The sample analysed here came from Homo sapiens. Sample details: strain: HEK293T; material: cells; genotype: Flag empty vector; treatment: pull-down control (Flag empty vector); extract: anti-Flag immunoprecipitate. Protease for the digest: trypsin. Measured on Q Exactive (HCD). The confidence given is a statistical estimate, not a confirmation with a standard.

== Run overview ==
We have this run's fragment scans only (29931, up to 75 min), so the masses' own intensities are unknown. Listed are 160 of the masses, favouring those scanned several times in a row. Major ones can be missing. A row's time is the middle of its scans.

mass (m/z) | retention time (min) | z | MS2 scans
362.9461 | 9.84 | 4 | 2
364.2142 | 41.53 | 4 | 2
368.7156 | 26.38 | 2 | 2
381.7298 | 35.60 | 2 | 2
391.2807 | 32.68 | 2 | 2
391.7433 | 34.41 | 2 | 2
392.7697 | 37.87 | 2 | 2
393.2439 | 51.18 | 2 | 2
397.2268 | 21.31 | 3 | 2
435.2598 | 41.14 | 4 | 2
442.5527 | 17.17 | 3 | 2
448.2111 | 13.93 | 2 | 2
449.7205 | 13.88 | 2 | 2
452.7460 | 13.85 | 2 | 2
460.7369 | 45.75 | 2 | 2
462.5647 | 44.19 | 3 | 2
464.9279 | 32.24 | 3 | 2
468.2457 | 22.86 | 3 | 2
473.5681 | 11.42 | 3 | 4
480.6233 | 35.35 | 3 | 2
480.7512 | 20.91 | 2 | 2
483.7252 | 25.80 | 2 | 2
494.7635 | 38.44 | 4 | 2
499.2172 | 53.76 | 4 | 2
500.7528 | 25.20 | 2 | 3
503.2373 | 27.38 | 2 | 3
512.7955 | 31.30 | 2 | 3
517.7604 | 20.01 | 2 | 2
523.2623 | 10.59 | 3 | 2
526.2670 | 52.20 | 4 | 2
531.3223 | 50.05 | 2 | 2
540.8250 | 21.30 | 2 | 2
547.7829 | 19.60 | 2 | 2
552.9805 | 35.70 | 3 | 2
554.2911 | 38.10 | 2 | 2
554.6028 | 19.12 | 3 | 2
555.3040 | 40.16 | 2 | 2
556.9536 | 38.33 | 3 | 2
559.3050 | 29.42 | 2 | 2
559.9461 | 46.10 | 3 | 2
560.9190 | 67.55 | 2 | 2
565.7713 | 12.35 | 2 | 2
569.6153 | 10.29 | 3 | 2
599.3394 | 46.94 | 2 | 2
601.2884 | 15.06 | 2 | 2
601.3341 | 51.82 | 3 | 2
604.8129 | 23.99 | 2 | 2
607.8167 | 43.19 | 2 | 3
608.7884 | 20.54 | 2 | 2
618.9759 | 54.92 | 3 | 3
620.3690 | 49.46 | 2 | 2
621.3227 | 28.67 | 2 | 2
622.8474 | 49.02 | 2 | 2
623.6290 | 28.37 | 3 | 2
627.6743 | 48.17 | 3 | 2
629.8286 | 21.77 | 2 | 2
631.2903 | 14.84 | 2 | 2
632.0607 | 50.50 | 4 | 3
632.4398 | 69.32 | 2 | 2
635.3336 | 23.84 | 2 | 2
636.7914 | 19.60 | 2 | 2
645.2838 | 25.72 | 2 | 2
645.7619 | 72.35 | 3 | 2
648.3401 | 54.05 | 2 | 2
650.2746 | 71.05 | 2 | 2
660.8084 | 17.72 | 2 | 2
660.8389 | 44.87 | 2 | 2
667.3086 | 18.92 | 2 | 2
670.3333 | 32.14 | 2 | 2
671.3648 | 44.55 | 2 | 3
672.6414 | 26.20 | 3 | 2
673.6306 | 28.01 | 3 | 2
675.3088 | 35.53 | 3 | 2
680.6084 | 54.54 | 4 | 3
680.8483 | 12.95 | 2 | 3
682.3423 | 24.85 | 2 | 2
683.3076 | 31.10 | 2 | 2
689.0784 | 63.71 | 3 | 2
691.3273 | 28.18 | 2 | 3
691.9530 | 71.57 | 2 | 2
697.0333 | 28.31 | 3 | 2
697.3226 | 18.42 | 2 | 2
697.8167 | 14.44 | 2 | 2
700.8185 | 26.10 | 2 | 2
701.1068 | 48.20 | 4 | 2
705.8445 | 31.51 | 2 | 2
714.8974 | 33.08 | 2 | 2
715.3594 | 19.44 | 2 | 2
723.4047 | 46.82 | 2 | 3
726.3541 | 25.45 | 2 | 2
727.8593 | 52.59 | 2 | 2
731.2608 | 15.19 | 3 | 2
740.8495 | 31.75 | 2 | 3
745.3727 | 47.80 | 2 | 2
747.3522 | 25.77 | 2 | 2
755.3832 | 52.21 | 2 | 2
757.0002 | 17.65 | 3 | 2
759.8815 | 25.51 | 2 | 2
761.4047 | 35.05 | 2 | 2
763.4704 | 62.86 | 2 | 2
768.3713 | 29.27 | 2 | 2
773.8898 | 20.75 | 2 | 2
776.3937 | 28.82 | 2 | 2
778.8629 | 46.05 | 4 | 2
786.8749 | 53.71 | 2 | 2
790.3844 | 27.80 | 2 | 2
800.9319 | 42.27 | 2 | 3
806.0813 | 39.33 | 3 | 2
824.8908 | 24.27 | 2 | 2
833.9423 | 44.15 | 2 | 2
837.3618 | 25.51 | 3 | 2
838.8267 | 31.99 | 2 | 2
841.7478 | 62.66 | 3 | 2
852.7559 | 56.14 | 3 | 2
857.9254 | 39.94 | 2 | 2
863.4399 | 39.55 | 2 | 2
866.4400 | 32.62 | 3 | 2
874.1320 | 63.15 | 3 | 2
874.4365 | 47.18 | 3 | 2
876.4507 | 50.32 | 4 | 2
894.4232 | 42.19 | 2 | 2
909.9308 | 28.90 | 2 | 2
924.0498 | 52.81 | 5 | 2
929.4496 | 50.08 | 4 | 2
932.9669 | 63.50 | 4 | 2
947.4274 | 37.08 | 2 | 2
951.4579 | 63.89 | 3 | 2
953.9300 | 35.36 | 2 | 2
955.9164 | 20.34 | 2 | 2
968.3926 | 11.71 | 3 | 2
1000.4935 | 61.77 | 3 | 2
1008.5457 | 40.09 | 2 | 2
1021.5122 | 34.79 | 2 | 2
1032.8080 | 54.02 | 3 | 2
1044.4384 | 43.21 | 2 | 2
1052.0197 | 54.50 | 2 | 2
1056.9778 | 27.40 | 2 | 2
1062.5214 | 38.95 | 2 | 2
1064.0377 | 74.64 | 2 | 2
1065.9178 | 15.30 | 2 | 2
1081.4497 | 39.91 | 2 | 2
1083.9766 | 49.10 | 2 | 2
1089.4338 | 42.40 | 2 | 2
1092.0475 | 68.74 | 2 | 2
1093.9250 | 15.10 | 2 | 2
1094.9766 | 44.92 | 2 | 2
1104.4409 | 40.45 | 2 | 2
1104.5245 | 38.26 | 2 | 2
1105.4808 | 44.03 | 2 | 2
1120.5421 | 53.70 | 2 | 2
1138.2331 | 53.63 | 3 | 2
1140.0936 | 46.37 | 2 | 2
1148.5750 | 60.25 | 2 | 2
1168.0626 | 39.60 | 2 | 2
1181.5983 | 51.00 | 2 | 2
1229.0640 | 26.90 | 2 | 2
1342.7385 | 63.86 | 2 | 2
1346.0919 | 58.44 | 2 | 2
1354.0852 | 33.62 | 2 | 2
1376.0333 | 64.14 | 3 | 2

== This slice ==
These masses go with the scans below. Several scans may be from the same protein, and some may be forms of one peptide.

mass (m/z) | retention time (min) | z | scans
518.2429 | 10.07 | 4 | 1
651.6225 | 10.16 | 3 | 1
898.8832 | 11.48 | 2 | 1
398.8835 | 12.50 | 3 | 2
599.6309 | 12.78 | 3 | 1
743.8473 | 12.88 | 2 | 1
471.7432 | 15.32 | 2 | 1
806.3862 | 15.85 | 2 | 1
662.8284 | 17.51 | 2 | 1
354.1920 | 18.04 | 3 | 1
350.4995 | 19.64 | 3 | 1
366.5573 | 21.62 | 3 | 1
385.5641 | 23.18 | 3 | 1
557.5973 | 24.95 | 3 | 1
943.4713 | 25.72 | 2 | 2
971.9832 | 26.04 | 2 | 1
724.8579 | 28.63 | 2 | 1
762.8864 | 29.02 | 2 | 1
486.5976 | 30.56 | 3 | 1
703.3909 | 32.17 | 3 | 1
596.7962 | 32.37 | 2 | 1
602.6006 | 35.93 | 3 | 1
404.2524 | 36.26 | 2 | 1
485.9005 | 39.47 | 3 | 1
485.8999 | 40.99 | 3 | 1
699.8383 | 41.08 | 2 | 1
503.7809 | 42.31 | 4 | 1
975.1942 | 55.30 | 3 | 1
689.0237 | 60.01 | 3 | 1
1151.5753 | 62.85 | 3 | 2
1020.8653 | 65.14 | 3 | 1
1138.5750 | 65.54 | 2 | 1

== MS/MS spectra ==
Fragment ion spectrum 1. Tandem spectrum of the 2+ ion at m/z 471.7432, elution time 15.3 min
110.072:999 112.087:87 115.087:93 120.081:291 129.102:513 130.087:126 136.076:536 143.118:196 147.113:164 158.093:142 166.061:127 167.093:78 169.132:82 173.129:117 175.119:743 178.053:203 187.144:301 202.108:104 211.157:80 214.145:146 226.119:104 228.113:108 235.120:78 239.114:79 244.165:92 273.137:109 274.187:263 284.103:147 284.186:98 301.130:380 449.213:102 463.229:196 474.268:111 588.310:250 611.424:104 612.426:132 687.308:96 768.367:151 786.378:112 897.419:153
Proposed peptide: RVYFSDR, probability 98%
Assignments:
110.072 999 unknown
112.087 87 immonium R-NH3
115.087 93 unknown
120.081 291 immonium F
129.102 513 unknown
130.087 126 unknown
136.076 536 immonium Y
143.118 196 unknown
147.113 164 unknown
158.093 142 y1-NH3
166.061 127 unknown
167.093 78 unknown
169.132 82 unknown
173.129 117 unknown
175.119 743 y1
178.053 203 unknown
187.144 301 unknown
202.108 104 unknown
211.157 80 unknown
214.145 146 unknown
226.119 104 unknown
228.113 108 unknown
235.120 78 unknown
239.114 79 unknown
244.165 92 unknown
273.137 109 unknown
274.187 263 unknown
284.103 147 unknown
284.186 98 unknown
301.130 380 unknown
449.213 102 unknown
463.229 196 parent-NH3++
474.268 111 unknown
588.310 250 unknown
611.424 104 unknown
612.426 132 unknown
687.308 96 y5
768.367 151 b6
786.378 112 y6
897.419 153 unknown

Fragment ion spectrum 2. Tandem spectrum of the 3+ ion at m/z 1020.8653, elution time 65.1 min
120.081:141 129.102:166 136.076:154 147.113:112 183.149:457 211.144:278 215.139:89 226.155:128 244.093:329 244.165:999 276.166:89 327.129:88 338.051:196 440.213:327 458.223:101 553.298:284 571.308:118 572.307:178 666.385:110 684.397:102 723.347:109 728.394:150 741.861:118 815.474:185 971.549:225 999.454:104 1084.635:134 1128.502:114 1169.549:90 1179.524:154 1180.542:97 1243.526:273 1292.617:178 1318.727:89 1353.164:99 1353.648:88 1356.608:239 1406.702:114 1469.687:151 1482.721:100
Proposed peptide: LPPFSYAYTELEAIM(+15.99)YALGVGASIKDPK, probability 90%
Assignments:
120.081 141 immonium F
129.102 166 y1-H2O
136.076 154 immonium Y
147.113 112 y1
183.149 457 a2
211.144 278 b2
215.139 89 unknown
226.155 128 y2-H2O
244.093 329 unknown
244.165 999 y2
276.166 89 unknown
327.129 88 unknown
338.051 196 unknown
440.213 327 unknown
458.223 101 unknown
553.298 284 unknown
571.308 118 unknown
572.307 178 unknown
666.385 110 unknown
684.397 102 unknown
723.347 109 unknown
728.394 150 unknown
741.861 118 unknown
815.474 185 unknown
971.549 225 y10
999.454 104 unknown
1084.635 134 y11
1128.502 114 unknown
1169.549 90 b10
1179.524 154 unknown
1180.542 97 unknown
1243.526 273 unknown
1292.617 178 unknown
1318.727 89 y13
1353.164 99 unknown
1353.648 88 unknown
1356.608 239 unknown
1406.702 114 unknown
1469.687 151 unknown
1482.721 100 b13

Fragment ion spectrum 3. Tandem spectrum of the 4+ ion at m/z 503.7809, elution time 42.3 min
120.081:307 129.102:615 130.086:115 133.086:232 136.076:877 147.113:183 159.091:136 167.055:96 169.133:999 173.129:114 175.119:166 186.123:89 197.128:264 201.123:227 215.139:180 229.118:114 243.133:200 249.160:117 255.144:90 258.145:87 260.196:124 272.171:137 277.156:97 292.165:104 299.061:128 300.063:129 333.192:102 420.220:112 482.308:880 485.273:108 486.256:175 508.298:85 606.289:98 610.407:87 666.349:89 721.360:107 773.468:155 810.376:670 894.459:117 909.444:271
Proposed peptide: (+57.02)-VLHGEQYLELYKPLPR, probability 20%; else VLH(+57.02)GEQYLELYKPLPR, probability 10%; else VLHGE(+57.02)QYLELYKPLPR, probability 5%
The fragments leave the site open.
Assignments for the leading candidate:
120.081 307 unknown
129.102 615 a1
130.086 115 unknown
133.086 232 unknown
136.076 877 immonium Y
147.113 183 unknown
159.091 136 unknown
167.055 96 unknown
169.133 999 unknown
173.129 114 unknown
175.119 166 y1
186.123 89 unknown
197.128 264 unknown
201.123 227 unknown
215.139 180 unknown
229.118 114 unknown
243.133 200 unknown
249.160 117 unknown
255.144 90 y2-NH3
258.145 87 unknown
260.196 124 unknown
272.171 137 y2
277.156 97 unknown
292.165 104 unknown
299.061 128 unknown
300.063 129 unknown
333.192 102 unknown
420.220 112 unknown
482.308 880 y4
485.273 108 unknown
486.256 175 unknown
508.298 85 y8++
606.289 98 unknown
610.407 87 y5
666.349 89 unknown
721.360 107 b6
773.468 155 y6
810.376 670 unknown
894.459 117 unknown
909.444 271 unknown

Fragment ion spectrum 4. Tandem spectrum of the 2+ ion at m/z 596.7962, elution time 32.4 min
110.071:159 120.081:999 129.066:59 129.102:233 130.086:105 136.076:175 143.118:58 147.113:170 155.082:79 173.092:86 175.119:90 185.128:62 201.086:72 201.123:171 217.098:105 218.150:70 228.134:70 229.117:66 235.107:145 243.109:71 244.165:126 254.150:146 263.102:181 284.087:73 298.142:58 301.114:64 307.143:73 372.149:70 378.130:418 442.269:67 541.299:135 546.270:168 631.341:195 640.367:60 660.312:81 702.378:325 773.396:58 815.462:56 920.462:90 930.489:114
Proposed peptide: FDDIAGQDLAK, probability 99%
Assignments:
110.071 159 unknown
120.081 999 immonium F
129.066 59 int AG
129.102 233 y1-H2O
130.086 105 y1-NH3
136.076 175 unknown
143.118 58 unknown
147.113 170 y1
155.082 79 unknown
173.092 86 unknown
175.119 90 unknown
185.128 62 int IA
201.086 72 unknown
201.123 171 y2-NH3
217.098 105 unknown
218.150 70 y2
228.134 70 unknown
229.117 66 int DI
235.107 145 a2
243.109 71 unknown
244.165 126 unknown
254.150 146 unknown
263.102 181 b2
284.087 73 unknown
298.142 58 unknown
301.114 64 int GQD
307.143 73 unknown
372.149 70 int AGQD
378.130 418 b3
442.269 67 unknown
541.299 135 unknown
546.270 168 unknown
631.341 195 y6
640.367 60 unknown
660.312 81 unknown
702.378 325 y7
773.396 58 unknown
815.462 56 y8
920.462 90 unknown
930.489 114 y9

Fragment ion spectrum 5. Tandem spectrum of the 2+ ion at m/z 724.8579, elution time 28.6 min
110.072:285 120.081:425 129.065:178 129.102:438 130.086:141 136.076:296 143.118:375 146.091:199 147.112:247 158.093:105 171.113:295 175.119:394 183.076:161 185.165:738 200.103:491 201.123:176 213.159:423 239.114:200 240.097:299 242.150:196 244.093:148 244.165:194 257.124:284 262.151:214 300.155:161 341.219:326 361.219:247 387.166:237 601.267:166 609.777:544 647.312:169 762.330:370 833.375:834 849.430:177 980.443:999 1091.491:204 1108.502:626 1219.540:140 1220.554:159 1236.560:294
Proposed peptide: VLQQFADND(+57.02)VSR, probability 70%
Assignments:
110.072 285 unknown
120.081 425 immonium F
129.065 178 unknown
129.102 438 unknown
130.086 141 unknown
136.076 296 unknown
143.118 375 unknown
146.091 199 unknown
147.112 247 unknown
158.093 105 y1-NH3
171.113 295 unknown
175.119 394 y1
183.076 161 unknown
185.165 738 a2
200.103 491 unknown
201.123 176 unknown
213.159 423 b2
239.114 200 unknown
240.097 299 unknown
242.150 196 int LQ
244.093 148 unknown
244.165 194 unknown
257.124 284 int QQ
262.151 214 y2
300.155 161 unknown
341.219 326 b3
361.219 247 y3
387.166 237 unknown
601.267 166 unknown
609.777 544 y10-H2O++
647.312 169 y5
762.330 370 y6
833.375 834 y7
849.430 177 unknown
980.443 999 y8
1091.491 204 unknown
1108.502 626 y9
1219.540 140 y10-NH3
1220.554 159 unknown
1236.560 294 y10

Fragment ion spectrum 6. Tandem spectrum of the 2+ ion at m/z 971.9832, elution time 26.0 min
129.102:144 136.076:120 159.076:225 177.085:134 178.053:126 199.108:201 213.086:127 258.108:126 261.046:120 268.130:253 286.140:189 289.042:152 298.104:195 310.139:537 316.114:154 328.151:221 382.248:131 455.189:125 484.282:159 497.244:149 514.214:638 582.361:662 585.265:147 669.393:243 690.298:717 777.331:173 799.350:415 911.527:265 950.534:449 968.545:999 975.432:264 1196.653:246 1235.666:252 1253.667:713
Proposed peptide: (+57.02)-KPVTVSPTTPTSPTEGEAS, probability 30%
Assignments:
129.102 144 unknown
136.076 120 unknown
159.076 225 y2-H2O
177.085 134 y2
178.053 126 unknown
199.108 201 int PT
213.086 127 unknown
258.108 126 int GEA
261.046 120 unknown
268.130 253 int SPT-H2O
286.140 189 int SPT
289.042 152 unknown
298.104 195 int EGE-H2O
310.139 537 int PTE-H2O
316.114 154 int EGE
328.151 221 int PTE
382.248 131 b3
455.189 125 unknown
484.282 159 int PVTVS
497.244 149 unknown
514.214 638 int PTEGE
582.361 662 b5
585.265 147 unknown
669.393 243 b6
690.298 717 y7
777.331 173 y8
799.350 415 unknown
911.527 265 unknown
950.534 449 b9-H2O
968.545 999 b9
975.432 264 y10
1196.653 246 unknown
1235.666 252 b12-H2O
1253.667 713 b12

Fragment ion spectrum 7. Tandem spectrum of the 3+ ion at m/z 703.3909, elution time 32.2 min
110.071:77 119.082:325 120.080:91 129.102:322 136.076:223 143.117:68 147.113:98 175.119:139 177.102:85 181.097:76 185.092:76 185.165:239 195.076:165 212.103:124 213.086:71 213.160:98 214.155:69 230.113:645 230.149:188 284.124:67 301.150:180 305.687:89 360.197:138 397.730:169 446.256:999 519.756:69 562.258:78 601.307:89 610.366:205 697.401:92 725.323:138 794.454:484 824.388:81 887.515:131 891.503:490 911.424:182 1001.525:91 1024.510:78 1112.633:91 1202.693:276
Proposed peptide: unknown

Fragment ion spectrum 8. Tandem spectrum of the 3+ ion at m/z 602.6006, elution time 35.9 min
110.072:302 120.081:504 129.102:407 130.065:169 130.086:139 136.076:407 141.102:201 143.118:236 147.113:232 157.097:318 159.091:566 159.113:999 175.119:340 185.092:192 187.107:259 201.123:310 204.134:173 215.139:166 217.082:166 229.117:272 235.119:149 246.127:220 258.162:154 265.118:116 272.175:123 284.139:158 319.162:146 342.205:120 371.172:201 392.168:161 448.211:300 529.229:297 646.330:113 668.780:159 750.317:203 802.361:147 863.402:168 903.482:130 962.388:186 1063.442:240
Proposed peptide: SPWVC(+57.02)LTC(+57.02)SSVHC(+57.02)GR, probability 99%
Assignments:
110.072 302 immonium H
120.081 504 unknown
129.102 407 unknown
130.065 169 unknown
130.086 139 unknown
136.076 407 unknown
141.102 201 unknown
143.118 236 unknown
147.113 232 unknown
157.097 318 a2
159.091 566 immonium W
159.113 999 unknown
175.119 340 y1
185.092 192 b2
187.107 259 unknown
201.123 310 unknown
204.134 173 unknown
215.139 166 unknown
217.082 166 unknown
229.117 272 unknown
235.119 149 unknown
246.127 220 unknown
258.162 154 unknown
265.118 116 y4++
272.175 123 unknown
284.139 158 unknown
319.162 146 unknown
342.205 120 unknown
371.172 201 b3
392.168 161 y3
448.211 300 unknown
529.229 297 y4
646.330 113 unknown
668.780 159 y11++
750.317 203 unknown
802.361 147 y7
863.402 168 unknown
903.482 130 unknown
962.388 186 y8
1063.442 240 y9

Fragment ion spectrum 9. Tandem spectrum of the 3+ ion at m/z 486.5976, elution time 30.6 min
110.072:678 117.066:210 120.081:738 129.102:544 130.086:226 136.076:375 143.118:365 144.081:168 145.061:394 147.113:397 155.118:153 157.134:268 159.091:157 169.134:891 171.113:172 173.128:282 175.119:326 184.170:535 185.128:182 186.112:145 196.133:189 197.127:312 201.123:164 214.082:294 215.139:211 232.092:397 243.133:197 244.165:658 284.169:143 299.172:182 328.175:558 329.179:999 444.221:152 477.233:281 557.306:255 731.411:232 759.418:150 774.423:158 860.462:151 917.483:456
Proposed peptide: SGSLPVGTFVQTHK, probability 99%
Assignments:
110.072 678 immonium H
117.066 210 a2
120.081 738 immonium F
129.102 544 y1-H2O
130.086 226 y1-NH3
136.076 375 unknown
143.118 365 unknown
144.081 168 unknown
145.061 394 b2
147.113 397 y1
155.118 153 unknown
157.134 268 unknown
159.091 157 unknown
169.134 891 unknown
171.113 172 unknown
173.128 282 unknown
175.119 326 unknown
184.170 535 unknown
185.128 182 unknown
186.112 145 unknown
196.133 189 unknown
197.127 312 unknown
201.123 164 unknown
214.082 294 b3-H2O
215.139 211 unknown
232.092 397 b3
243.133 197 unknown
244.165 658 unknown
284.169 143 y2
299.172 182 unknown
328.175 558 unknown
329.179 999 unknown
444.221 152 unknown
477.233 281 unknown
557.306 255 y10++
731.411 232 unknown
759.418 150 y6
774.423 158 unknown
860.462 151 y7
917.483 456 y8

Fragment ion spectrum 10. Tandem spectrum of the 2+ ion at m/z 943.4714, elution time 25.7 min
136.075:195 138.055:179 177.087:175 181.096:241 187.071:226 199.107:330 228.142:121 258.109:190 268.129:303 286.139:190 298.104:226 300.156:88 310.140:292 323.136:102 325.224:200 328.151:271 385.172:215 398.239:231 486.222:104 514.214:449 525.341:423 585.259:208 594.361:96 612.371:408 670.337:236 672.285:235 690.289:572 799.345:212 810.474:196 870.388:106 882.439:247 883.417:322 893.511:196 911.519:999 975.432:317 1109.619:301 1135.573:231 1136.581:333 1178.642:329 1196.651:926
Proposed peptide: KPVTVSPTTPTSPTEGEAS, probability 90%
Assignments:
136.075 195 unknown
138.055 179 unknown
177.087 175 y2
181.096 241 int PT-H2O
187.071 226 int EG
199.107 330 int PT
228.142 121 unknown
258.109 190 int GEA
268.129 303 int SPT-H2O
286.139 190 int SPT
298.104 226 unknown
300.156 88 int PTT
310.140 292 int PTE-H2O
323.136 102 unknown
325.224 200 b3
328.151 271 int PTE
385.172 215 int PTEG
398.239 231 unknown
486.222 104 unknown
514.214 449 int PTEGE
525.341 423 b5
585.259 208 unknown
594.361 96 b6-H2O
612.371 408 b6
670.337 236 unknown
672.285 235 y7-H2O
690.289 572 y7
799.345 212 unknown
810.474 196 b8
870.388 106 unknown
882.439 247 b18-NH3++
883.417 322 unknown
893.511 196 b9-H2O
911.519 999 b9
975.432 317 y10
1109.619 301 b11
1135.573 231 unknown
1136.581 333 unknown
1178.642 329 b12-H2O
1196.651 926 b12

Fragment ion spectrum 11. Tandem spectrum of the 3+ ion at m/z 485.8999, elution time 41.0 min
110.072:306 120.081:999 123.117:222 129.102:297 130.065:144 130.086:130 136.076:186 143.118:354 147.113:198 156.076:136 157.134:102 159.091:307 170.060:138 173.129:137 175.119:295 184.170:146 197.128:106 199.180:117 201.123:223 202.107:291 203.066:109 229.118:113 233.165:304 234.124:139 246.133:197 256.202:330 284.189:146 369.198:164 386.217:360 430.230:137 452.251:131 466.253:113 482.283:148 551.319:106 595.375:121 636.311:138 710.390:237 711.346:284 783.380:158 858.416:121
Proposed peptide: ISDEDWDIIH(+57.02)R, probability 90%
Assignments:
110.072 306 immonium H
120.081 999 unknown
123.117 222 unknown
129.102 297 unknown
130.065 144 unknown
130.086 130 unknown
136.076 186 unknown
143.118 354 unknown
147.113 198 unknown
156.076 136 unknown
157.134 102 unknown
159.091 307 immonium W
170.060 138 unknown
173.129 137 a2
175.119 295 y1
184.170 146 unknown
197.128 106 unknown
199.180 117 unknown
201.123 223 b2
202.107 291 unknown
203.066 109 unknown
229.118 113 unknown
233.165 304 unknown
234.124 139 unknown
246.133 197 unknown
256.202 330 unknown
284.189 146 unknown
369.198 164 y2
386.217 360 unknown
430.230 137 unknown
452.251 131 unknown
466.253 113 unknown
482.283 148 y3
551.319 106 unknown
595.375 121 unknown
636.311 138 unknown
710.390 237 y5
711.346 284 unknown
783.380 158 unknown
858.416 121 unknown

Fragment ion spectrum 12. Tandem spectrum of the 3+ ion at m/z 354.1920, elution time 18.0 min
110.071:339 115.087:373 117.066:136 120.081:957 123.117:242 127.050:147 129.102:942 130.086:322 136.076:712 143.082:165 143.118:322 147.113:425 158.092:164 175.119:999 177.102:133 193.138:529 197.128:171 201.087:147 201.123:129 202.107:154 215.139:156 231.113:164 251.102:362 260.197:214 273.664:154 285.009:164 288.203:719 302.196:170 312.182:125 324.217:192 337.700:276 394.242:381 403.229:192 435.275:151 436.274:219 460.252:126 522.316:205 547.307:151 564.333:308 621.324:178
Proposed peptide: SKAELEDLR, probability 90%
Assignments:
110.071 339 unknown
115.087 373 unknown
117.066 136 unknown
120.081 957 unknown
123.117 242 unknown
127.050 147 unknown
129.102 942 unknown
130.086 322 unknown
136.076 712 unknown
143.082 165 unknown
143.118 322 unknown
147.113 425 unknown
158.092 164 y1-NH3
175.119 999 y1
177.102 133 unknown
193.138 529 unknown
197.128 171 unknown
201.087 147 unknown
201.123 129 unknown
202.107 154 unknown
215.139 156 unknown
231.113 164 unknown
251.102 362 unknown
260.197 214 unknown
273.664 154 unknown
285.009 164 unknown
288.203 719 y2
302.196 170 unknown
312.182 125 unknown
324.217 192 unknown
337.700 276 unknown
394.242 381 unknown
403.229 192 y3
435.275 151 unknown
436.274 219 unknown
460.252 126 unknown
522.316 205 unknown
547.307 151 unknown
564.333 308 unknown
621.324 178 unknown

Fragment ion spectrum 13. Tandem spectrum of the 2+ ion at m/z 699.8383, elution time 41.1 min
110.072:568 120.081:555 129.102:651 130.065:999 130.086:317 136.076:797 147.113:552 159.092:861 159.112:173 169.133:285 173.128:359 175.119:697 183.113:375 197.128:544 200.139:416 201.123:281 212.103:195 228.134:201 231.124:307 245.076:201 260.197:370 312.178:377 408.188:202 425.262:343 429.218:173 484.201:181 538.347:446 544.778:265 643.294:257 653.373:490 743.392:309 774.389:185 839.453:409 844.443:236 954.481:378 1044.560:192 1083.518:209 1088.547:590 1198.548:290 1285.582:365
Against scan 11, the neutral mass is about 57.02 Da lighter. The peaks in common include that scan's b2 and y1. Moved by the same mass: that scan's y2 to 312.178, y3 to 425.262, y5 to 653.373.
Proposed peptide: ISDEDWDIIHR, probability 99%
Assignments:
110.072 568 immonium H
120.081 555 unknown
129.102 651 unknown
130.065 999 unknown
130.086 317 unknown
136.076 797 unknown
147.113 552 unknown
159.092 861 immonium W
159.112 173 unknown
169.133 285 unknown
173.128 359 a2
175.119 697 y1
183.113 375 b2-H2O
197.128 544 unknown
200.139 416 unknown
201.123 281 b2
212.103 195 unknown
228.134 201 unknown
231.124 307 unknown
245.076 201 int DE
260.197 370 unknown
312.178 377 y2
408.188 202 unknown
425.262 343 y3
429.218 173 unknown
484.201 181 unknown
538.347 446 y4
544.778 265 unknown
643.294 257 y10++
653.373 490 y5
743.392 309 unknown
774.389 185 unknown
839.453 409 y6
844.443 236 unknown
954.481 378 y7
1044.560 192 unknown
1083.518 209 y8
1088.547 590 unknown
1198.548 290 y9
1285.582 365 y10

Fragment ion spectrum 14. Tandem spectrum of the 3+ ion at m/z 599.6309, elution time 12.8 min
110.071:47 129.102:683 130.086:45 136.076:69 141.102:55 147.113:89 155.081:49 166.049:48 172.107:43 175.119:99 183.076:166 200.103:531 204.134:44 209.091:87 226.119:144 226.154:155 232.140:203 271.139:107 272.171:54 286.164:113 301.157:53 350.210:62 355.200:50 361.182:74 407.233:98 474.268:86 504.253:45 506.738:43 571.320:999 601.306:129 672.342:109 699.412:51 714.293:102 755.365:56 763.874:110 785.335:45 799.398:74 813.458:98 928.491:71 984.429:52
Proposed peptide: KSNIH(+57.02)C(+57.02)NTIAPNAGSR, probability 30%
Assignments:
110.071 47 immonium H
129.102 683 unknown
130.086 45 unknown
136.076 69 unknown
141.102 55 unknown
147.113 89 unknown
155.081 49 unknown
166.049 48 unknown
172.107 43 unknown
175.119 99 y1
183.076 166 unknown
200.103 531 unknown
204.134 44 unknown
209.091 87 unknown
226.119 144 unknown
226.154 155 unknown
232.140 203 unknown
271.139 107 unknown
272.171 54 unknown
286.164 113 unknown
301.157 53 y6++
350.210 62 unknown
355.200 50 unknown
361.182 74 unknown
407.233 98 unknown
474.268 86 unknown
504.253 45 y5
506.738 43 b8++
571.320 999 unknown
601.306 129 y6
672.342 109 y7
699.412 51 unknown
714.293 102 unknown
755.365 56 unknown
763.874 110 unknown
785.335 45 unknown
799.398 74 unknown
813.458 98 unknown
928.491 71 unknown
984.429 52 unknown

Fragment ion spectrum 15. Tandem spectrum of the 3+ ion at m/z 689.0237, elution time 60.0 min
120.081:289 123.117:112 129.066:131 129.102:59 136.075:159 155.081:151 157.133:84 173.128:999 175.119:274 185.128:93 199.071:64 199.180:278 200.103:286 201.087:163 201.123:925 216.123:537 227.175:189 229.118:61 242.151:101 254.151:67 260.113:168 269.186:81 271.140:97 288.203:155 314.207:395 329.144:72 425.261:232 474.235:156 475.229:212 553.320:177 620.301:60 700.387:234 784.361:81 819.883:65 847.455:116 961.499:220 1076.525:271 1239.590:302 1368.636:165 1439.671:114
Proposed peptide: SLLLAGAAEYDNFFQHLR, probability 99%
Assignments:
120.081 289 immonium F
123.117 112 unknown
129.066 131 int AG
129.102 59 unknown
136.075 159 immonium Y
155.081 151 unknown
157.133 84 int LA-CO
173.128 999 a2
175.119 274 y1
185.128 93 int LA
199.071 64 unknown
199.180 278 int LL-CO
200.103 286 int AGA
201.087 163 int AE
201.123 925 b2
216.123 537 unknown
227.175 189 int LL
229.118 61 unknown
242.151 101 int LAG
254.151 67 unknown
260.113 168 unknown
269.186 81 unknown
271.140 97 int AGAA
288.203 155 y2
314.207 395 b3
329.144 72 int GAAE
425.261 232 y3
474.235 156 unknown
475.229 212 unknown
553.320 177 y4
620.301 60 y9++
700.387 234 y5
784.361 81 y13++
819.883 65 y14++
847.455 116 y6
961.499 220 y7
1076.525 271 y8
1239.590 302 y9
1368.636 165 y10
1439.671 114 y11

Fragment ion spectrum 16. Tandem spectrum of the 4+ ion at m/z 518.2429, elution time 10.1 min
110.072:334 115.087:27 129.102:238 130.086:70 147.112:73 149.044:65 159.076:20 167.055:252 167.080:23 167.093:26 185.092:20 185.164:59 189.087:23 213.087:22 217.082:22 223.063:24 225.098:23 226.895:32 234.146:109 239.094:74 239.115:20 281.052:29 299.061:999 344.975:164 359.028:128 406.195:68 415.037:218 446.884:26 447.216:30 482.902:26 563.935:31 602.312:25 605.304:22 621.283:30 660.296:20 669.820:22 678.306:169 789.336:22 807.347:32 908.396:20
Proposed peptide: KKEESTAASETTEGSQGDSK, probability 90%
Assignments:
110.072 334 unknown
115.087 27 unknown
129.102 238 b2++
130.086 70 y1-NH3
147.112 73 y1
149.044 65 unknown
159.076 20 unknown
167.055 252 unknown
167.080 23 unknown
167.093 26 unknown
185.092 20 unknown
185.164 59 unknown
189.087 23 unknown
213.087 22 unknown
217.082 22 unknown
223.063 24 unknown
225.098 23 unknown
226.895 32 unknown
234.146 109 y2
239.094 74 unknown
239.115 20 unknown
281.052 29 unknown
299.061 999 unknown
344.975 164 unknown
359.028 128 unknown
406.195 68 y4
415.037 218 unknown
446.884 26 unknown
447.216 30 unknown
482.902 26 unknown
563.935 31 unknown
602.312 25 b5
605.304 22 unknown
621.283 30 y6
660.296 20 y7-H2O
669.820 22 unknown
678.306 169 y7
789.336 22 y8-H2O
807.347 32 y8
908.396 20 y9

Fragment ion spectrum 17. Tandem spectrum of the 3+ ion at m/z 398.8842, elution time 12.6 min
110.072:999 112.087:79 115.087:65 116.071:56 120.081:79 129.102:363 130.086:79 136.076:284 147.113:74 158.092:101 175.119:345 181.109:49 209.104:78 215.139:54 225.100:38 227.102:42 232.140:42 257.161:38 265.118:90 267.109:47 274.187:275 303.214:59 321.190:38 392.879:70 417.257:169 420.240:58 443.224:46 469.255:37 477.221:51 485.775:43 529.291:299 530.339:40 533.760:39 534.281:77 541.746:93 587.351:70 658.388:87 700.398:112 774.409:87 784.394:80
Proposed peptide: HSNRPSIEVR, probability 99%
Assignments:
110.072 999 immonium H
112.087 79 immonium R-NH3
115.087 65 unknown
116.071 56 unknown
120.081 79 unknown
129.102 363 unknown
130.086 79 unknown
136.076 284 unknown
147.113 74 unknown
158.092 101 y1-NH3
175.119 345 y1
181.109 49 unknown
209.104 78 unknown
215.139 54 unknown
225.100 38 b2
227.102 42 unknown
232.140 42 unknown
257.161 38 y2-NH3
265.118 90 unknown
267.109 47 unknown
274.187 275 y2
303.214 59 unknown
321.190 38 unknown
392.879 70 parent-H2O+++
417.257 169 unknown
420.240 58 y7-NH3++
443.224 46 unknown
469.255 37 unknown
477.221 51 unknown
485.775 43 y8++
529.291 299 y9++
530.339 40 unknown
533.760 39 unknown
534.281 77 unknown
541.746 93 unknown
587.351 70 unknown
658.388 87 unknown
700.398 112 y6
774.409 87 unknown
784.394 80 unknown

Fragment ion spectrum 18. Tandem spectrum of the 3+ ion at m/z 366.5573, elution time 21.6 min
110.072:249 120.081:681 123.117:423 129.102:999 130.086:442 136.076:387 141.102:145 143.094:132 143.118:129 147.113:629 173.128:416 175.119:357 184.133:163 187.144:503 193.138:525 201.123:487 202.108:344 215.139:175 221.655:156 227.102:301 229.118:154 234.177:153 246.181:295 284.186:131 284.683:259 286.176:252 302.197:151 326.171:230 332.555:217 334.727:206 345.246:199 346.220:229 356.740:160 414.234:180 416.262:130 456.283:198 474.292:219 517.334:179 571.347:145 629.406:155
Proposed peptide: LKDIGPEVVK, probability 98%
Assignments:
110.072 249 unknown
120.081 681 unknown
123.117 423 unknown
129.102 999 y1-H2O
130.086 442 y1-NH3
136.076 387 unknown
141.102 145 unknown
143.094 132 unknown
143.118 129 unknown
147.113 629 y1
173.128 416 y3++
175.119 357 unknown
184.133 163 unknown
187.144 503 unknown
193.138 525 unknown
201.123 487 unknown
202.108 344 unknown
215.139 175 unknown
221.655 156 unknown
227.102 301 unknown
229.118 154 unknown
234.177 153 unknown
246.181 295 y2
284.186 131 unknown
284.683 259 unknown
286.176 252 y5++
302.197 151 unknown
326.171 230 int PEV
332.555 217 unknown
334.727 206 unknown
345.246 199 y3
346.220 229 unknown
356.740 160 unknown
414.234 180 int KDIG
416.262 130 unknown
456.283 198 y4-H2O
474.292 219 y4
517.334 179 unknown
571.347 145 y5
629.406 155 unknown

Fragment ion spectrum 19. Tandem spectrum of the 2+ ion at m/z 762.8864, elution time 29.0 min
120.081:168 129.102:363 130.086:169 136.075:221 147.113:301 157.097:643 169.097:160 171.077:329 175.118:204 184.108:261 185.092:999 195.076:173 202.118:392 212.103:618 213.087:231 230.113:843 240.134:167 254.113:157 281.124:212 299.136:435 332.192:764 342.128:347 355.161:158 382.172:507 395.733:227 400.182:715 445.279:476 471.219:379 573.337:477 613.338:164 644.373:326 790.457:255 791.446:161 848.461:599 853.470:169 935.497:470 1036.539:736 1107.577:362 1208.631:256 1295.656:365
Proposed peptide: (+57.02)-ATSTATSGFAGAIGQK, probability 70%
Assignments:
120.081 168 immonium F
129.102 363 y1-H2O
130.086 169 y1-NH3
136.075 221 unknown
147.113 301 y1
157.097 643 unknown
169.097 160 unknown
171.077 329 unknown
175.118 204 unknown
184.108 261 unknown
185.092 999 unknown
195.076 173 unknown
202.118 392 a2
212.103 618 b2-H2O
213.087 231 unknown
230.113 843 b2
240.134 167 unknown
254.113 157 unknown
281.124 212 unknown
299.136 435 b3-H2O
332.192 764 y3
342.128 347 unknown
355.161 158 unknown
382.172 507 unknown
395.733 227 unknown
400.182 715 b4-H2O
445.279 476 y4
471.219 379 b5-H2O
573.337 477 y6
613.338 164 unknown
644.373 326 y7
790.457 255 unknown
791.446 161 y8
848.461 599 y9
853.470 169 unknown
935.497 470 y10
1036.539 736 y11
1107.577 362 y12
1208.631 256 y13
1295.656 365 y14

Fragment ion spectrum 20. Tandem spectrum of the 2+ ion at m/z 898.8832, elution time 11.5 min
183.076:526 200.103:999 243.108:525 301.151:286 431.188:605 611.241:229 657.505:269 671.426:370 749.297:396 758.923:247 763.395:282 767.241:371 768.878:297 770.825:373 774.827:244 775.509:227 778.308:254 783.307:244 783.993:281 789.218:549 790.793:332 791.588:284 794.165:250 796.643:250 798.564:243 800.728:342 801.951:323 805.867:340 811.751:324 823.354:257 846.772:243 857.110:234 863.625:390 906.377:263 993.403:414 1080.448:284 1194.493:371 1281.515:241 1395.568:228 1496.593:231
Proposed peptide: AQTTNSNSSSSSDVSTHS, probability 99%
Assignments:
183.076 526 b2-NH3
200.103 999 b2
243.108 525 y2
301.151 286 b3
431.188 605 y4
611.241 229 unknown
657.505 269 unknown
671.426 370 unknown
749.297 396 unknown
758.923 247 unknown
763.395 282 unknown
767.241 371 unknown
768.878 297 unknown
770.825 373 unknown
774.827 244 unknown
775.509 227 unknown
778.308 254 unknown
783.307 244 unknown
783.993 281 unknown
789.218 549 unknown
790.793 332 unknown
791.588 284 unknown
794.165 250 unknown
796.643 250 unknown
798.564 243 unknown
800.728 342 unknown
801.951 323 unknown
805.867 340 unknown
811.751 324 unknown
823.354 257 unknown
846.772 243 unknown
857.110 234 unknown
863.625 390 unknown
906.377 263 y9
993.403 414 y10
1080.448 284 y11
1194.493 371 y12
1281.515 241 y13
1395.568 228 y14
1496.593 231 y15

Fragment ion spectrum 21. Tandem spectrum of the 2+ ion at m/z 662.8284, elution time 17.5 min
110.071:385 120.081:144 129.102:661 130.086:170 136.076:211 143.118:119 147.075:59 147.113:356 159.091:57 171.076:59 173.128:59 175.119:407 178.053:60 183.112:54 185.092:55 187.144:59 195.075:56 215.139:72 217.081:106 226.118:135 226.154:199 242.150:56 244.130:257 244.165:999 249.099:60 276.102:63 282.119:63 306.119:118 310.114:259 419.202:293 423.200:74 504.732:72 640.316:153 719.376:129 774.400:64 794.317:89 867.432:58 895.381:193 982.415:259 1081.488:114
Proposed peptide: N(+0.98)GHLQSESGAVPK, probability 95%
Assignments:
110.071 385 immonium H
120.081 144 unknown
129.102 661 y1-H2O
130.086 170 y1-NH3
136.076 211 unknown
143.118 119 unknown
147.075 59 unknown
147.113 356 y1
159.091 57 unknown
171.076 59 unknown
173.128 59 unknown
175.119 407 unknown
178.053 60 unknown
183.112 54 unknown
185.092 55 unknown
187.144 59 unknown
195.075 56 unknown
215.139 72 unknown
217.081 106 int SE
226.118 135 unknown
226.154 199 y2-H2O
242.150 56 int LQ
244.130 257 unknown
244.165 999 y2
249.099 60 unknown
276.102 63 unknown
282.119 63 a3
306.119 118 unknown
310.114 259 b3
419.202 293 unknown
423.200 74 b4
504.732 72 unknown
640.316 153 unknown
719.376 129 unknown
774.400 64 y8
794.317 89 unknown
867.432 58 unknown
895.381 193 unknown
982.415 259 b10
1081.488 114 b11

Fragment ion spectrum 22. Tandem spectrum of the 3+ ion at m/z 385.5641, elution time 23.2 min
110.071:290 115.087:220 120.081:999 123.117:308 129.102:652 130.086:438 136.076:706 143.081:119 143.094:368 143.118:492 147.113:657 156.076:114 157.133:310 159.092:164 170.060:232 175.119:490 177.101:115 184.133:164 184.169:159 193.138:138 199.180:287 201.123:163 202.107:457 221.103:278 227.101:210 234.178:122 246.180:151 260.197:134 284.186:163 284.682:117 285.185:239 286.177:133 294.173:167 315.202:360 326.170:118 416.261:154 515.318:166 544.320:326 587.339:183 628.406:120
Proposed peptide: (+57.02)-LKDIGPEVVK, probability 20%; else LKD(+57.02)IGPEVVK, probability 5%; else LK(+57.02)DIGPEVVK, probability 5%
The fragments leave the site open.
Assignments for the leading candidate:
110.071 290 unknown
115.087 220 unknown
120.081 999 unknown
123.117 308 unknown
129.102 652 y1-H2O
130.086 438 y1-NH3
136.076 706 unknown
143.081 119 unknown
143.094 368 unknown
143.118 492 a1
147.113 657 y1
156.076 114 unknown
157.133 310 unknown
159.092 164 unknown
170.060 232 unknown
175.119 490 unknown
177.101 115 unknown
184.133 164 unknown
184.169 159 unknown
193.138 138 unknown
199.180 287 unknown
201.123 163 unknown
202.107 457 unknown
221.103 278 unknown
227.101 210 unknown
234.178 122 unknown
246.180 151 y2
260.197 134 unknown
284.186 163 unknown
284.682 117 unknown
285.185 239 unknown
286.177 133 y5++
294.173 167 unknown
315.202 360 unknown
326.170 118 unknown
416.261 154 unknown
515.318 166 unknown
544.320 326 unknown
587.339 183 unknown
628.406 120 unknown

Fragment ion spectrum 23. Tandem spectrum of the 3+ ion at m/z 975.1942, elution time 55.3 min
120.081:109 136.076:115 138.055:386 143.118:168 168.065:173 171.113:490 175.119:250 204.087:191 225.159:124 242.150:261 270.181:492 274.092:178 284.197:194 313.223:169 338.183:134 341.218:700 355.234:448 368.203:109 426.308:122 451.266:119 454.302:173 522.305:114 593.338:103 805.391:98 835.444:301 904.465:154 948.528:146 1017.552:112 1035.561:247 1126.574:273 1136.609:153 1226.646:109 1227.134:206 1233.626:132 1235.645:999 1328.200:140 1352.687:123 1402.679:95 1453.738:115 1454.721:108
Proposed peptide: VAVAIPNRPPD(+57.02)AVLTDTTSLNQAALYR, probability 65%
Assignments:
120.081 109 unknown
136.076 115 immonium Y
138.055 386 unknown
143.118 168 a2
168.065 173 unknown
171.113 490 b2
175.119 250 y1
204.087 191 unknown
225.159 124 unknown
242.150 261 int AVA
270.181 492 b3
274.092 178 unknown
284.197 194 int VAI
313.223 169 a4
338.183 134 y2
341.218 700 b4
355.234 448 int AVAI
368.203 109 int PNR
426.308 122 a5
451.266 119 y3
454.302 173 b5
522.305 114 y4
593.338 103 y5
805.391 98 unknown
835.444 301 y7
904.465 154 unknown
948.528 146 y8
1017.552 112 y9-H2O
1035.561 247 y9
1126.574 273 unknown
1136.609 153 y10
1226.646 109 y22-H2O++
1227.134 206 y22-NH3++
1233.626 132 unknown
1235.645 999 y22++
1328.200 140 unknown
1352.687 123 y12
1402.679 95 unknown
1453.738 115 y13
1454.721 108 unknown

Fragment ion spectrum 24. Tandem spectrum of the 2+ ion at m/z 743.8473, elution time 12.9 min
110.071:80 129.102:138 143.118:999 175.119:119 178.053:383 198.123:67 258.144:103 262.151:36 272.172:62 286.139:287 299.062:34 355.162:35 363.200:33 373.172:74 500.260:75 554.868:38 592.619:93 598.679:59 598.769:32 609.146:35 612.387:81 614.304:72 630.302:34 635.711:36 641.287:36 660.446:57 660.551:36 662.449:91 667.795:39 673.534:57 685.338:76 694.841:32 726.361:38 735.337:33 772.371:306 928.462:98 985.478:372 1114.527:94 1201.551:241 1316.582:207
Proposed peptide: (+57.02)-IDSEGGVSANHTSR, probability 85%
Assignments:
110.071 80 immonium H
129.102 138 unknown
143.118 999 a1
175.119 119 y1
178.053 383 unknown
198.123 67 unknown
258.144 103 a2
262.151 36 y2
272.172 62 unknown
286.139 287 b2
299.062 34 unknown
355.162 35 b3-H2O
363.200 33 y3
373.172 74 b3
500.260 75 y4
554.868 38 unknown
592.619 93 unknown
598.679 59 unknown
598.769 32 unknown
609.146 35 unknown
612.387 81 unknown
614.304 72 y5
630.302 34 unknown
635.711 36 unknown
641.287 36 unknown
660.446 57 unknown
660.551 36 unknown
662.449 91 unknown
667.795 39 unknown
673.534 57 unknown
685.338 76 y6
694.841 32 unknown
726.361 38 unknown
735.337 33 parent-NH3++
772.371 306 y7
928.462 98 y9
985.478 372 y10
1114.527 94 y11
1201.551 241 y12
1316.582 207 y13

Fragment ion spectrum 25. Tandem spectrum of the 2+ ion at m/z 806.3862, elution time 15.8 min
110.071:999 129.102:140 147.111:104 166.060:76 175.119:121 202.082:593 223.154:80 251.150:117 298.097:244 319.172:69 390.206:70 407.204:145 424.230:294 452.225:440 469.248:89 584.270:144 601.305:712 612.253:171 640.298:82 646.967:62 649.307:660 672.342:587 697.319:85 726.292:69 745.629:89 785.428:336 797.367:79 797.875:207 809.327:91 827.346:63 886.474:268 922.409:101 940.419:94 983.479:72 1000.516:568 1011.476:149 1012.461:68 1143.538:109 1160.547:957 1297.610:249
Proposed peptide: SNIHC(+57.02)NTIAPNAGSR, probability 99%
Assignments:
110.071 999 immonium H
129.102 140 unknown
147.111 104 unknown
166.060 76 unknown
175.119 121 y1
202.082 593 b2
223.154 80 int IH-CO
251.150 117 int IH
298.097 244 int HC(+57.02)
319.172 69 y3
390.206 70 y4
407.204 145 unknown
424.230 294 a4
452.225 440 b4
469.248 89 unknown
584.270 144 unknown
601.305 712 y6
612.253 171 b5
640.298 82 y12-H2O++
646.967 62 unknown
649.307 660 y12++
672.342 587 y7
697.319 85 unknown
726.292 69 b6
745.629 89 unknown
785.428 336 y8
797.367 79 unknown
797.875 207 parent-NH3++
809.327 91 unknown
827.346 63 b7
886.474 268 y9
922.409 101 unknown
940.419 94 unknown
983.479 72 a9
1000.516 568 y10
1011.476 149 b9
1012.461 68 unknown
1143.538 109 unknown
1160.547 957 y11
1297.610 249 y12

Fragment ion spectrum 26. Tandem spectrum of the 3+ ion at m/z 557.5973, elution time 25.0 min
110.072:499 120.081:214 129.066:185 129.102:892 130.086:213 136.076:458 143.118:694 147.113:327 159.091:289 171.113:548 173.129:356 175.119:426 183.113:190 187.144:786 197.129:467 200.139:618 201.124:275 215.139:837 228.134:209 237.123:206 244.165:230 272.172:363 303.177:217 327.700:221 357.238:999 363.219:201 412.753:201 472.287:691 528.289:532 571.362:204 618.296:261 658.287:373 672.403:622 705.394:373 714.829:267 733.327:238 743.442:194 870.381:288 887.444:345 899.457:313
Proposed peptide: EILSDDKHDWEQR, probability 99%
Assignments:
110.072 499 immonium H
120.081 214 unknown
129.066 185 unknown
129.102 892 unknown
130.086 213 unknown
136.076 458 unknown
143.118 694 unknown
147.113 327 unknown
159.091 289 immonium W
171.113 548 unknown
173.129 356 unknown
175.119 426 y1
183.113 190 unknown
187.144 786 unknown
197.129 467 unknown
200.139 618 unknown
201.124 275 unknown
215.139 837 a2
228.134 209 unknown
237.123 206 unknown
244.165 230 unknown
272.172 363 unknown
303.177 217 y2
327.700 221 unknown
357.238 999 unknown
363.219 201 unknown
412.753 201 unknown
472.287 691 unknown
528.289 532 unknown
571.362 204 unknown
618.296 261 y4
658.287 373 y10++
672.403 622 unknown
705.394 373 unknown
714.829 267 y11++
733.327 238 y5
743.442 194 unknown
870.381 288 y6
887.444 345 unknown
899.457 313 unknown

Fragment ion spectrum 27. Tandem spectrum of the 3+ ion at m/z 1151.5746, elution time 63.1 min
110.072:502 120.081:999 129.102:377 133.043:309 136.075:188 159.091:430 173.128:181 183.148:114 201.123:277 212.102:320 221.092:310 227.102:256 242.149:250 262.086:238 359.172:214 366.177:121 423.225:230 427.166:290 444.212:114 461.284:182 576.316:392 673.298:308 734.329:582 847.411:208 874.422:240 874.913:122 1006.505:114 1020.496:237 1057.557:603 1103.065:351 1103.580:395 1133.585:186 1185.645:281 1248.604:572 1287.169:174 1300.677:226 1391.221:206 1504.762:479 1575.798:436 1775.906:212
Proposed peptide: LSGDWNPLHIDPNFASLAGFDKPILHGLC(+57.02)TF, probability 90%
Assignments:
110.072 502 immonium H
120.081 999 immonium F
129.102 377 unknown
133.043 309 immonium C(cam)
136.075 188 unknown
159.091 430 immonium W
173.128 181 a2
183.148 114 unknown
201.123 277 b2
212.102 320 int NP
221.092 310 unknown
227.102 256 unknown
242.149 250 int LAG
262.086 238 int C(+57.02)T
359.172 214 int PNF
366.177 121 int HID
423.225 230 unknown
427.166 290 y3
444.212 114 unknown
461.284 182 unknown
576.316 392 int PLHID
673.298 308 b6
734.329 582 y6
847.411 208 y7
874.422 240 b16-NH3++
874.913 122 unknown
1006.505 114 unknown
1020.496 237 b9
1057.557 603 y9
1103.065 351 y20++
1103.580 395 unknown
1133.585 186 b10
1185.645 281 y10
1248.604 572 b11
1287.169 174 unknown
1300.677 226 y11
1391.221 206 unknown
1504.762 479 y13
1575.798 436 y14
1775.906 212 y16

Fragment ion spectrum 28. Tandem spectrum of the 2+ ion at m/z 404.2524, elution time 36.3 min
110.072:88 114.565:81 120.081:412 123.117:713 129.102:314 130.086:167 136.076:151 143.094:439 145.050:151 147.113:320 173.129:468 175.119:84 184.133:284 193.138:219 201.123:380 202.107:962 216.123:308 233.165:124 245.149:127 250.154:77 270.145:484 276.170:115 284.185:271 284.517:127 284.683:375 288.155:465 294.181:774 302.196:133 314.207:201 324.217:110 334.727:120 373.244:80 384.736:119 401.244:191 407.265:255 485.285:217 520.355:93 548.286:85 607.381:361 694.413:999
Proposed peptide: LSSILFK, probability 99%
Assignments:
110.072 88 unknown
114.565 81 unknown
120.081 412 immonium F
123.117 713 unknown
129.102 314 y1-H2O
130.086 167 y1-NH3
136.076 151 unknown
143.094 439 unknown
145.050 151 unknown
147.113 320 y1
173.129 468 a2
175.119 84 unknown
184.133 284 unknown
193.138 219 unknown
201.123 380 b2
202.107 962 unknown
216.123 308 unknown
233.165 124 unknown
245.149 127 unknown
250.154 77 unknown
270.145 484 b3-H2O
276.170 115 y2-H2O
284.185 271 unknown
284.517 127 unknown
284.683 375 unknown
288.155 465 b3
294.181 774 y2
302.196 133 unknown
314.207 201 int SIL
324.217 110 unknown
334.727 120 unknown
373.244 80 unknown
384.736 119 unknown
401.244 191 unknown
407.265 255 y3
485.285 217 unknown
520.355 93 y4
548.286 85 unknown
607.381 361 y5
694.413 999 y6

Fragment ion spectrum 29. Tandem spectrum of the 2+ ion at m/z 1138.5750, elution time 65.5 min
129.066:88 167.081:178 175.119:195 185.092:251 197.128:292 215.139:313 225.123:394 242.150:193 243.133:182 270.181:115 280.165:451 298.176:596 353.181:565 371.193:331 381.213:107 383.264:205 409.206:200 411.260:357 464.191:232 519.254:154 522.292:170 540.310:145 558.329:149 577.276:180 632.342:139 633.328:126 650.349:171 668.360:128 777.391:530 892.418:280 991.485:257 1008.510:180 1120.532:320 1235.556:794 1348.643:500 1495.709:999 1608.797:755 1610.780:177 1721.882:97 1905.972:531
Proposed peptide: ELQPSIIFIDEVDSLLC(+57.02)ER, probability 99%
Assignments:
129.066 88 unknown
167.081 178 int PS-H2O
175.119 195 y1
185.092 251 int PS
197.128 292 unknown
215.139 313 a2
225.123 394 b2-H2O
242.150 193 int LQ
243.133 182 b2
270.181 115 unknown
280.165 451 int PSI-H2O
298.176 596 int PSI
353.181 565 b3-H2O
371.193 331 b3
381.213 107 unknown
383.264 205 unknown
409.206 200 unknown
411.260 357 int PSII
464.191 232 y3
519.254 154 unknown
522.292 170 unknown
540.310 145 unknown
558.329 149 int PSIIF
577.276 180 y4
632.342 139 unknown
633.328 126 unknown
650.349 171 b6-H2O
668.360 128 b6
777.391 530 y6
892.418 280 y7
991.485 257 y8
1008.510 180 y17-H2O++
1120.532 320 y9
1235.556 794 y10
1348.643 500 y11
1495.709 999 y12
1608.797 755 y13
1610.780 177 unknown
1721.882 97 y14
1905.972 531 y16

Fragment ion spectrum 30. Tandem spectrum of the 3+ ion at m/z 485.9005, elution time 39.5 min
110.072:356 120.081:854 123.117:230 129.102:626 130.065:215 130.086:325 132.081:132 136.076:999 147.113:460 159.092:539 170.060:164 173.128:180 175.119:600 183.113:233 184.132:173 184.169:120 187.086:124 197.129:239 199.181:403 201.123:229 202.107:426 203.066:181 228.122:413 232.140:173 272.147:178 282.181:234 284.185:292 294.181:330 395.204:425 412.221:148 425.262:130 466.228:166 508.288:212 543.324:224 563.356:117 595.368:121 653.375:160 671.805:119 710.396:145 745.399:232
Proposed peptide: ISDEDWDIIH(+57.02)R, probability 30%; else ISDEDWD(+57.02)IIHR, probability 10%; else ISDED(+57.02)WDIIHR, probability 10%; else ISD(+57.02)EDWDIIHR, probability 10%
The fragments leave the site open.
Assignments for the leading candidate:
110.072 356 immonium H
120.081 854 unknown
123.117 230 unknown
129.102 626 unknown
130.065 215 unknown
130.086 325 unknown
132.081 132 unknown
136.076 999 unknown
147.113 460 unknown
159.092 539 immonium W
170.060 164 unknown
173.128 180 a2
175.119 600 y1
183.113 233 b2-H2O
184.132 173 unknown
184.169 120 unknown
187.086 124 unknown
197.129 239 unknown
199.181 403 unknown
201.123 229 b2
202.107 426 unknown
203.066 181 unknown
228.122 413 unknown
232.140 173 unknown
272.147 178 unknown
282.181 234 unknown
284.185 292 unknown
294.181 330 unknown
395.204 425 unknown
412.221 148 unknown
425.262 130 unknown
466.228 166 unknown
508.288 212 unknown
543.324 224 unknown
563.356 117 unknown
595.368 121 y4
653.375 160 unknown
671.805 119 y10++
710.396 145 y5
745.399 232 unknown

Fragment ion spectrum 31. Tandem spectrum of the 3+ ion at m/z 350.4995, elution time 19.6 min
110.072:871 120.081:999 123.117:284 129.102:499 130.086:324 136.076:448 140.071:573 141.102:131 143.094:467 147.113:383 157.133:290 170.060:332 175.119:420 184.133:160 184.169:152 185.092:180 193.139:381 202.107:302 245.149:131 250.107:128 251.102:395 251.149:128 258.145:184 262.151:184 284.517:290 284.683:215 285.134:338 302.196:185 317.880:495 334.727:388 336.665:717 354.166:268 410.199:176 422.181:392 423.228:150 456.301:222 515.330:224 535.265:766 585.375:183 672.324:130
Proposed peptide: ETFHLC(+57.02)SR, probability 99%
Assignments:
110.072 871 immonium H
120.081 999 immonium F
123.117 284 unknown
129.102 499 unknown
130.086 324 unknown
136.076 448 unknown
140.071 573 unknown
141.102 131 unknown
143.094 467 unknown
147.113 383 unknown
157.133 290 unknown
170.060 332 unknown
175.119 420 y1
184.133 160 unknown
184.169 152 unknown
185.092 180 unknown
193.139 381 unknown
202.107 302 unknown
245.149 131 unknown
250.107 128 unknown
251.102 395 unknown
251.149 128 unknown
258.145 184 unknown
262.151 184 y2
284.517 290 unknown
284.683 215 unknown
285.134 338 unknown
302.196 185 unknown
317.880 495 unknown
334.727 388 unknown
336.665 717 y5++
354.166 268 unknown
410.199 176 y6++
422.181 392 y3
423.228 150 unknown
456.301 222 unknown
515.330 224 unknown
535.265 766 y4
585.375 183 unknown
672.324 130 y5

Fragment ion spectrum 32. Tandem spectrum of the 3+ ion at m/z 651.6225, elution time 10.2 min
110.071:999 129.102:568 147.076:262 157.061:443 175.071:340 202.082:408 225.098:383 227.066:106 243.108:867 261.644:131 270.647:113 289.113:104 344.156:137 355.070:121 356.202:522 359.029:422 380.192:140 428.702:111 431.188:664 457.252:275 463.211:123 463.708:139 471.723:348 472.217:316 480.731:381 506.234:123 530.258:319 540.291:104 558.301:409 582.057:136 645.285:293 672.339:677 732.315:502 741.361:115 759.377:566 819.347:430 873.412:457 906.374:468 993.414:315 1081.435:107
Compared with scan 20, this peptide measures about 156.09 Da heavier. Shared peaks include that scan's y2, y4, y9 and y10. Moved by the same mass: scan 20's b2 to 356.202 (b3 here), b3 to 457.252 (b4 here).
Proposed peptide: RAQTTNSNSSSSSDVSTHS, probability 99%
Assignments:
110.071 999 immonium H
129.102 568 unknown
147.076 262 int SS-CO
157.061 443 int SS-H2O
175.071 340 int SS
202.082 408 int NS
225.098 383 y2-H2O
227.066 106 unknown
243.108 867 y2
261.644 131 unknown
270.647 113 b5-H2O++
289.113 104 int SNS
344.156 137 y3
355.070 121 unknown
356.202 522 b3
359.029 422 unknown
380.192 140 b7++
428.702 111 b8-NH3++
431.188 664 y4
457.252 275 b4
463.211 123 unknown
463.708 139 unknown
471.723 348 b9-H2O++
472.217 316 b9-NH3++
480.731 381 b9++
506.234 123 unknown
530.258 319 y5
540.291 104 b5-H2O
558.301 409 b5
582.057 136 unknown
645.285 293 y6
672.339 677 b6
732.315 502 y7
741.361 115 b7-H2O
759.377 566 b7
819.347 430 y8
873.412 457 b8
906.374 468 y9
993.414 315 y10
1081.435 107 unknown

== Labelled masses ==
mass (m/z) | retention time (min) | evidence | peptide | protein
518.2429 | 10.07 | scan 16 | KKEESTAASETTEGSQGDSK | CREBBP
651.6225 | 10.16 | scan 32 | RAQTTNSNSSSSSDVSTHS | CLASP1
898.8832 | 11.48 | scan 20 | AQTTNSNSSSSSDVSTHS | CLASP1
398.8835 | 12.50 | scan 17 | HSNRPSIEVR | TCEANC2
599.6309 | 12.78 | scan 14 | KSNIH(+57.02)C(+57.02)NTIAPNAGSR (only a guess) | HSD17B4, if the peptide is right
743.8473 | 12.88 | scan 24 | (+57.02)-IDSEGGVSANHTSR | HSD17B4
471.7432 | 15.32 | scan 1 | RVYFSDR | CFAP20
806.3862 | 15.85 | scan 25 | SNIHC(+57.02)NTIAPNAGSR | HSD17B4
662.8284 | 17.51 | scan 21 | N(+0.98)GHLQSESGAVPK | SPAST
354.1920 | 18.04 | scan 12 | SKAELEDLR | RNF20
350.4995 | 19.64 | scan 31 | ETFHLC(+57.02)SR | TCEANC2
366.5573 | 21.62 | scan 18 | LKDIGPEVVK | HSD17B4
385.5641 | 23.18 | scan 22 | (+57.02)-LKDIGPEVVK (only a guess) | HSD17B4, if the peptide is right
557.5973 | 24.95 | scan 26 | EILSDDKHDWEQR | CLASP1
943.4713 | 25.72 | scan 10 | KPVTVSPTTPTSPTEGEAS | DYNC1LI1
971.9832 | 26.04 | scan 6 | (+57.02)-KPVTVSPTTPTSPTEGEAS (only a guess) | DYNC1LI1, if the peptide is right
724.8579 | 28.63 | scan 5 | VLQQFADND(+57.02)VSR (uncertain) | HSD17B4, if the peptide is right
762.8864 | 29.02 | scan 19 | (+57.02)-ATSTATSGFAGAIGQK (uncertain) | HSD17B4, if the peptide is right
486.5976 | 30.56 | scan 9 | SGSLPVGTFVQTHK | TCEANC2
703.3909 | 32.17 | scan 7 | unknown | -
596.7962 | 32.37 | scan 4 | FDDIAGQDLAK | SPAST
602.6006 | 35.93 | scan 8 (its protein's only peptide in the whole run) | SPWVC(+57.02)LTC(+57.02)SSVHC(+57.02)GR | USP3 (rests on one peptide)
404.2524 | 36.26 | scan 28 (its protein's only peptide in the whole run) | LSSILFK | DIAPH2 (rests on one peptide)
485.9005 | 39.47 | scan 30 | ISDEDWDIIH(+57.02)R (only a guess) | HSD17B4, if the peptide is right
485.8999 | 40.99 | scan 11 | ISDEDWDIIH(+57.02)R | HSD17B4
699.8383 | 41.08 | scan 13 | ISDEDWDIIHR | HSD17B4
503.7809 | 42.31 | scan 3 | (+57.02)-VLHGEQYLELYKPLPR (only a guess) | HSD17B4, if the peptide is right
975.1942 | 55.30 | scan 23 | VAVAIPNRPPD(+57.02)AVLTDTTSLNQAALYR (uncertain) | HSD17B4, if the peptide is right
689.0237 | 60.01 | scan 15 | SLLLAGAAEYDNFFQHLR | CLASP1
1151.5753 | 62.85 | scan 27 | LSGDWNPLHIDPNFASLAGFDKPILHGLC(+57.02)TF | HSD17B4
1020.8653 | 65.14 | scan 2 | LPPFSYAYTELEAIM(+15.99)YALGVGASIKDPK | HSD17B4
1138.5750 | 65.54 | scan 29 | ELQPSIIFIDEVDSLLC(+57.02)ER | SPAST

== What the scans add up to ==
- Scans 2, 11, 13, 18, 24, 25 and 27: 6 peptides of Peroxisomal multifunctional enzyme type 2 (HSD17B4, P51659). These scans cover residues 111-121, 185-199, 302-315, 332-359, 507-537 and 635-644 of its 736 residues. Scans 3, 5, 14, 19, 22, 23 and 30 may belong here too.
- Scans 4, 21 and 29: 3 peptides of Spastin (SPAST, Q9UBP0). These scans cover residues 222-234, 341-351 and 432-450 of its 616 residues.
- Scans 9, 17 and 31: 3 peptides of Transcription elongation factor A N-terminal and central domain-containing protein 2 (TCEANC2, Q96MN5). These scans cover residues 114-123, 158-165 and 194-207 of its 208 residues.
- Scans 15, 20, 26 and 32: 4 peptides of CLIP-associating protein 1 (CLASP1, Q7Z460). These scans cover residues 329-341, 350-367 and 1520-1538 of its 1538 residues.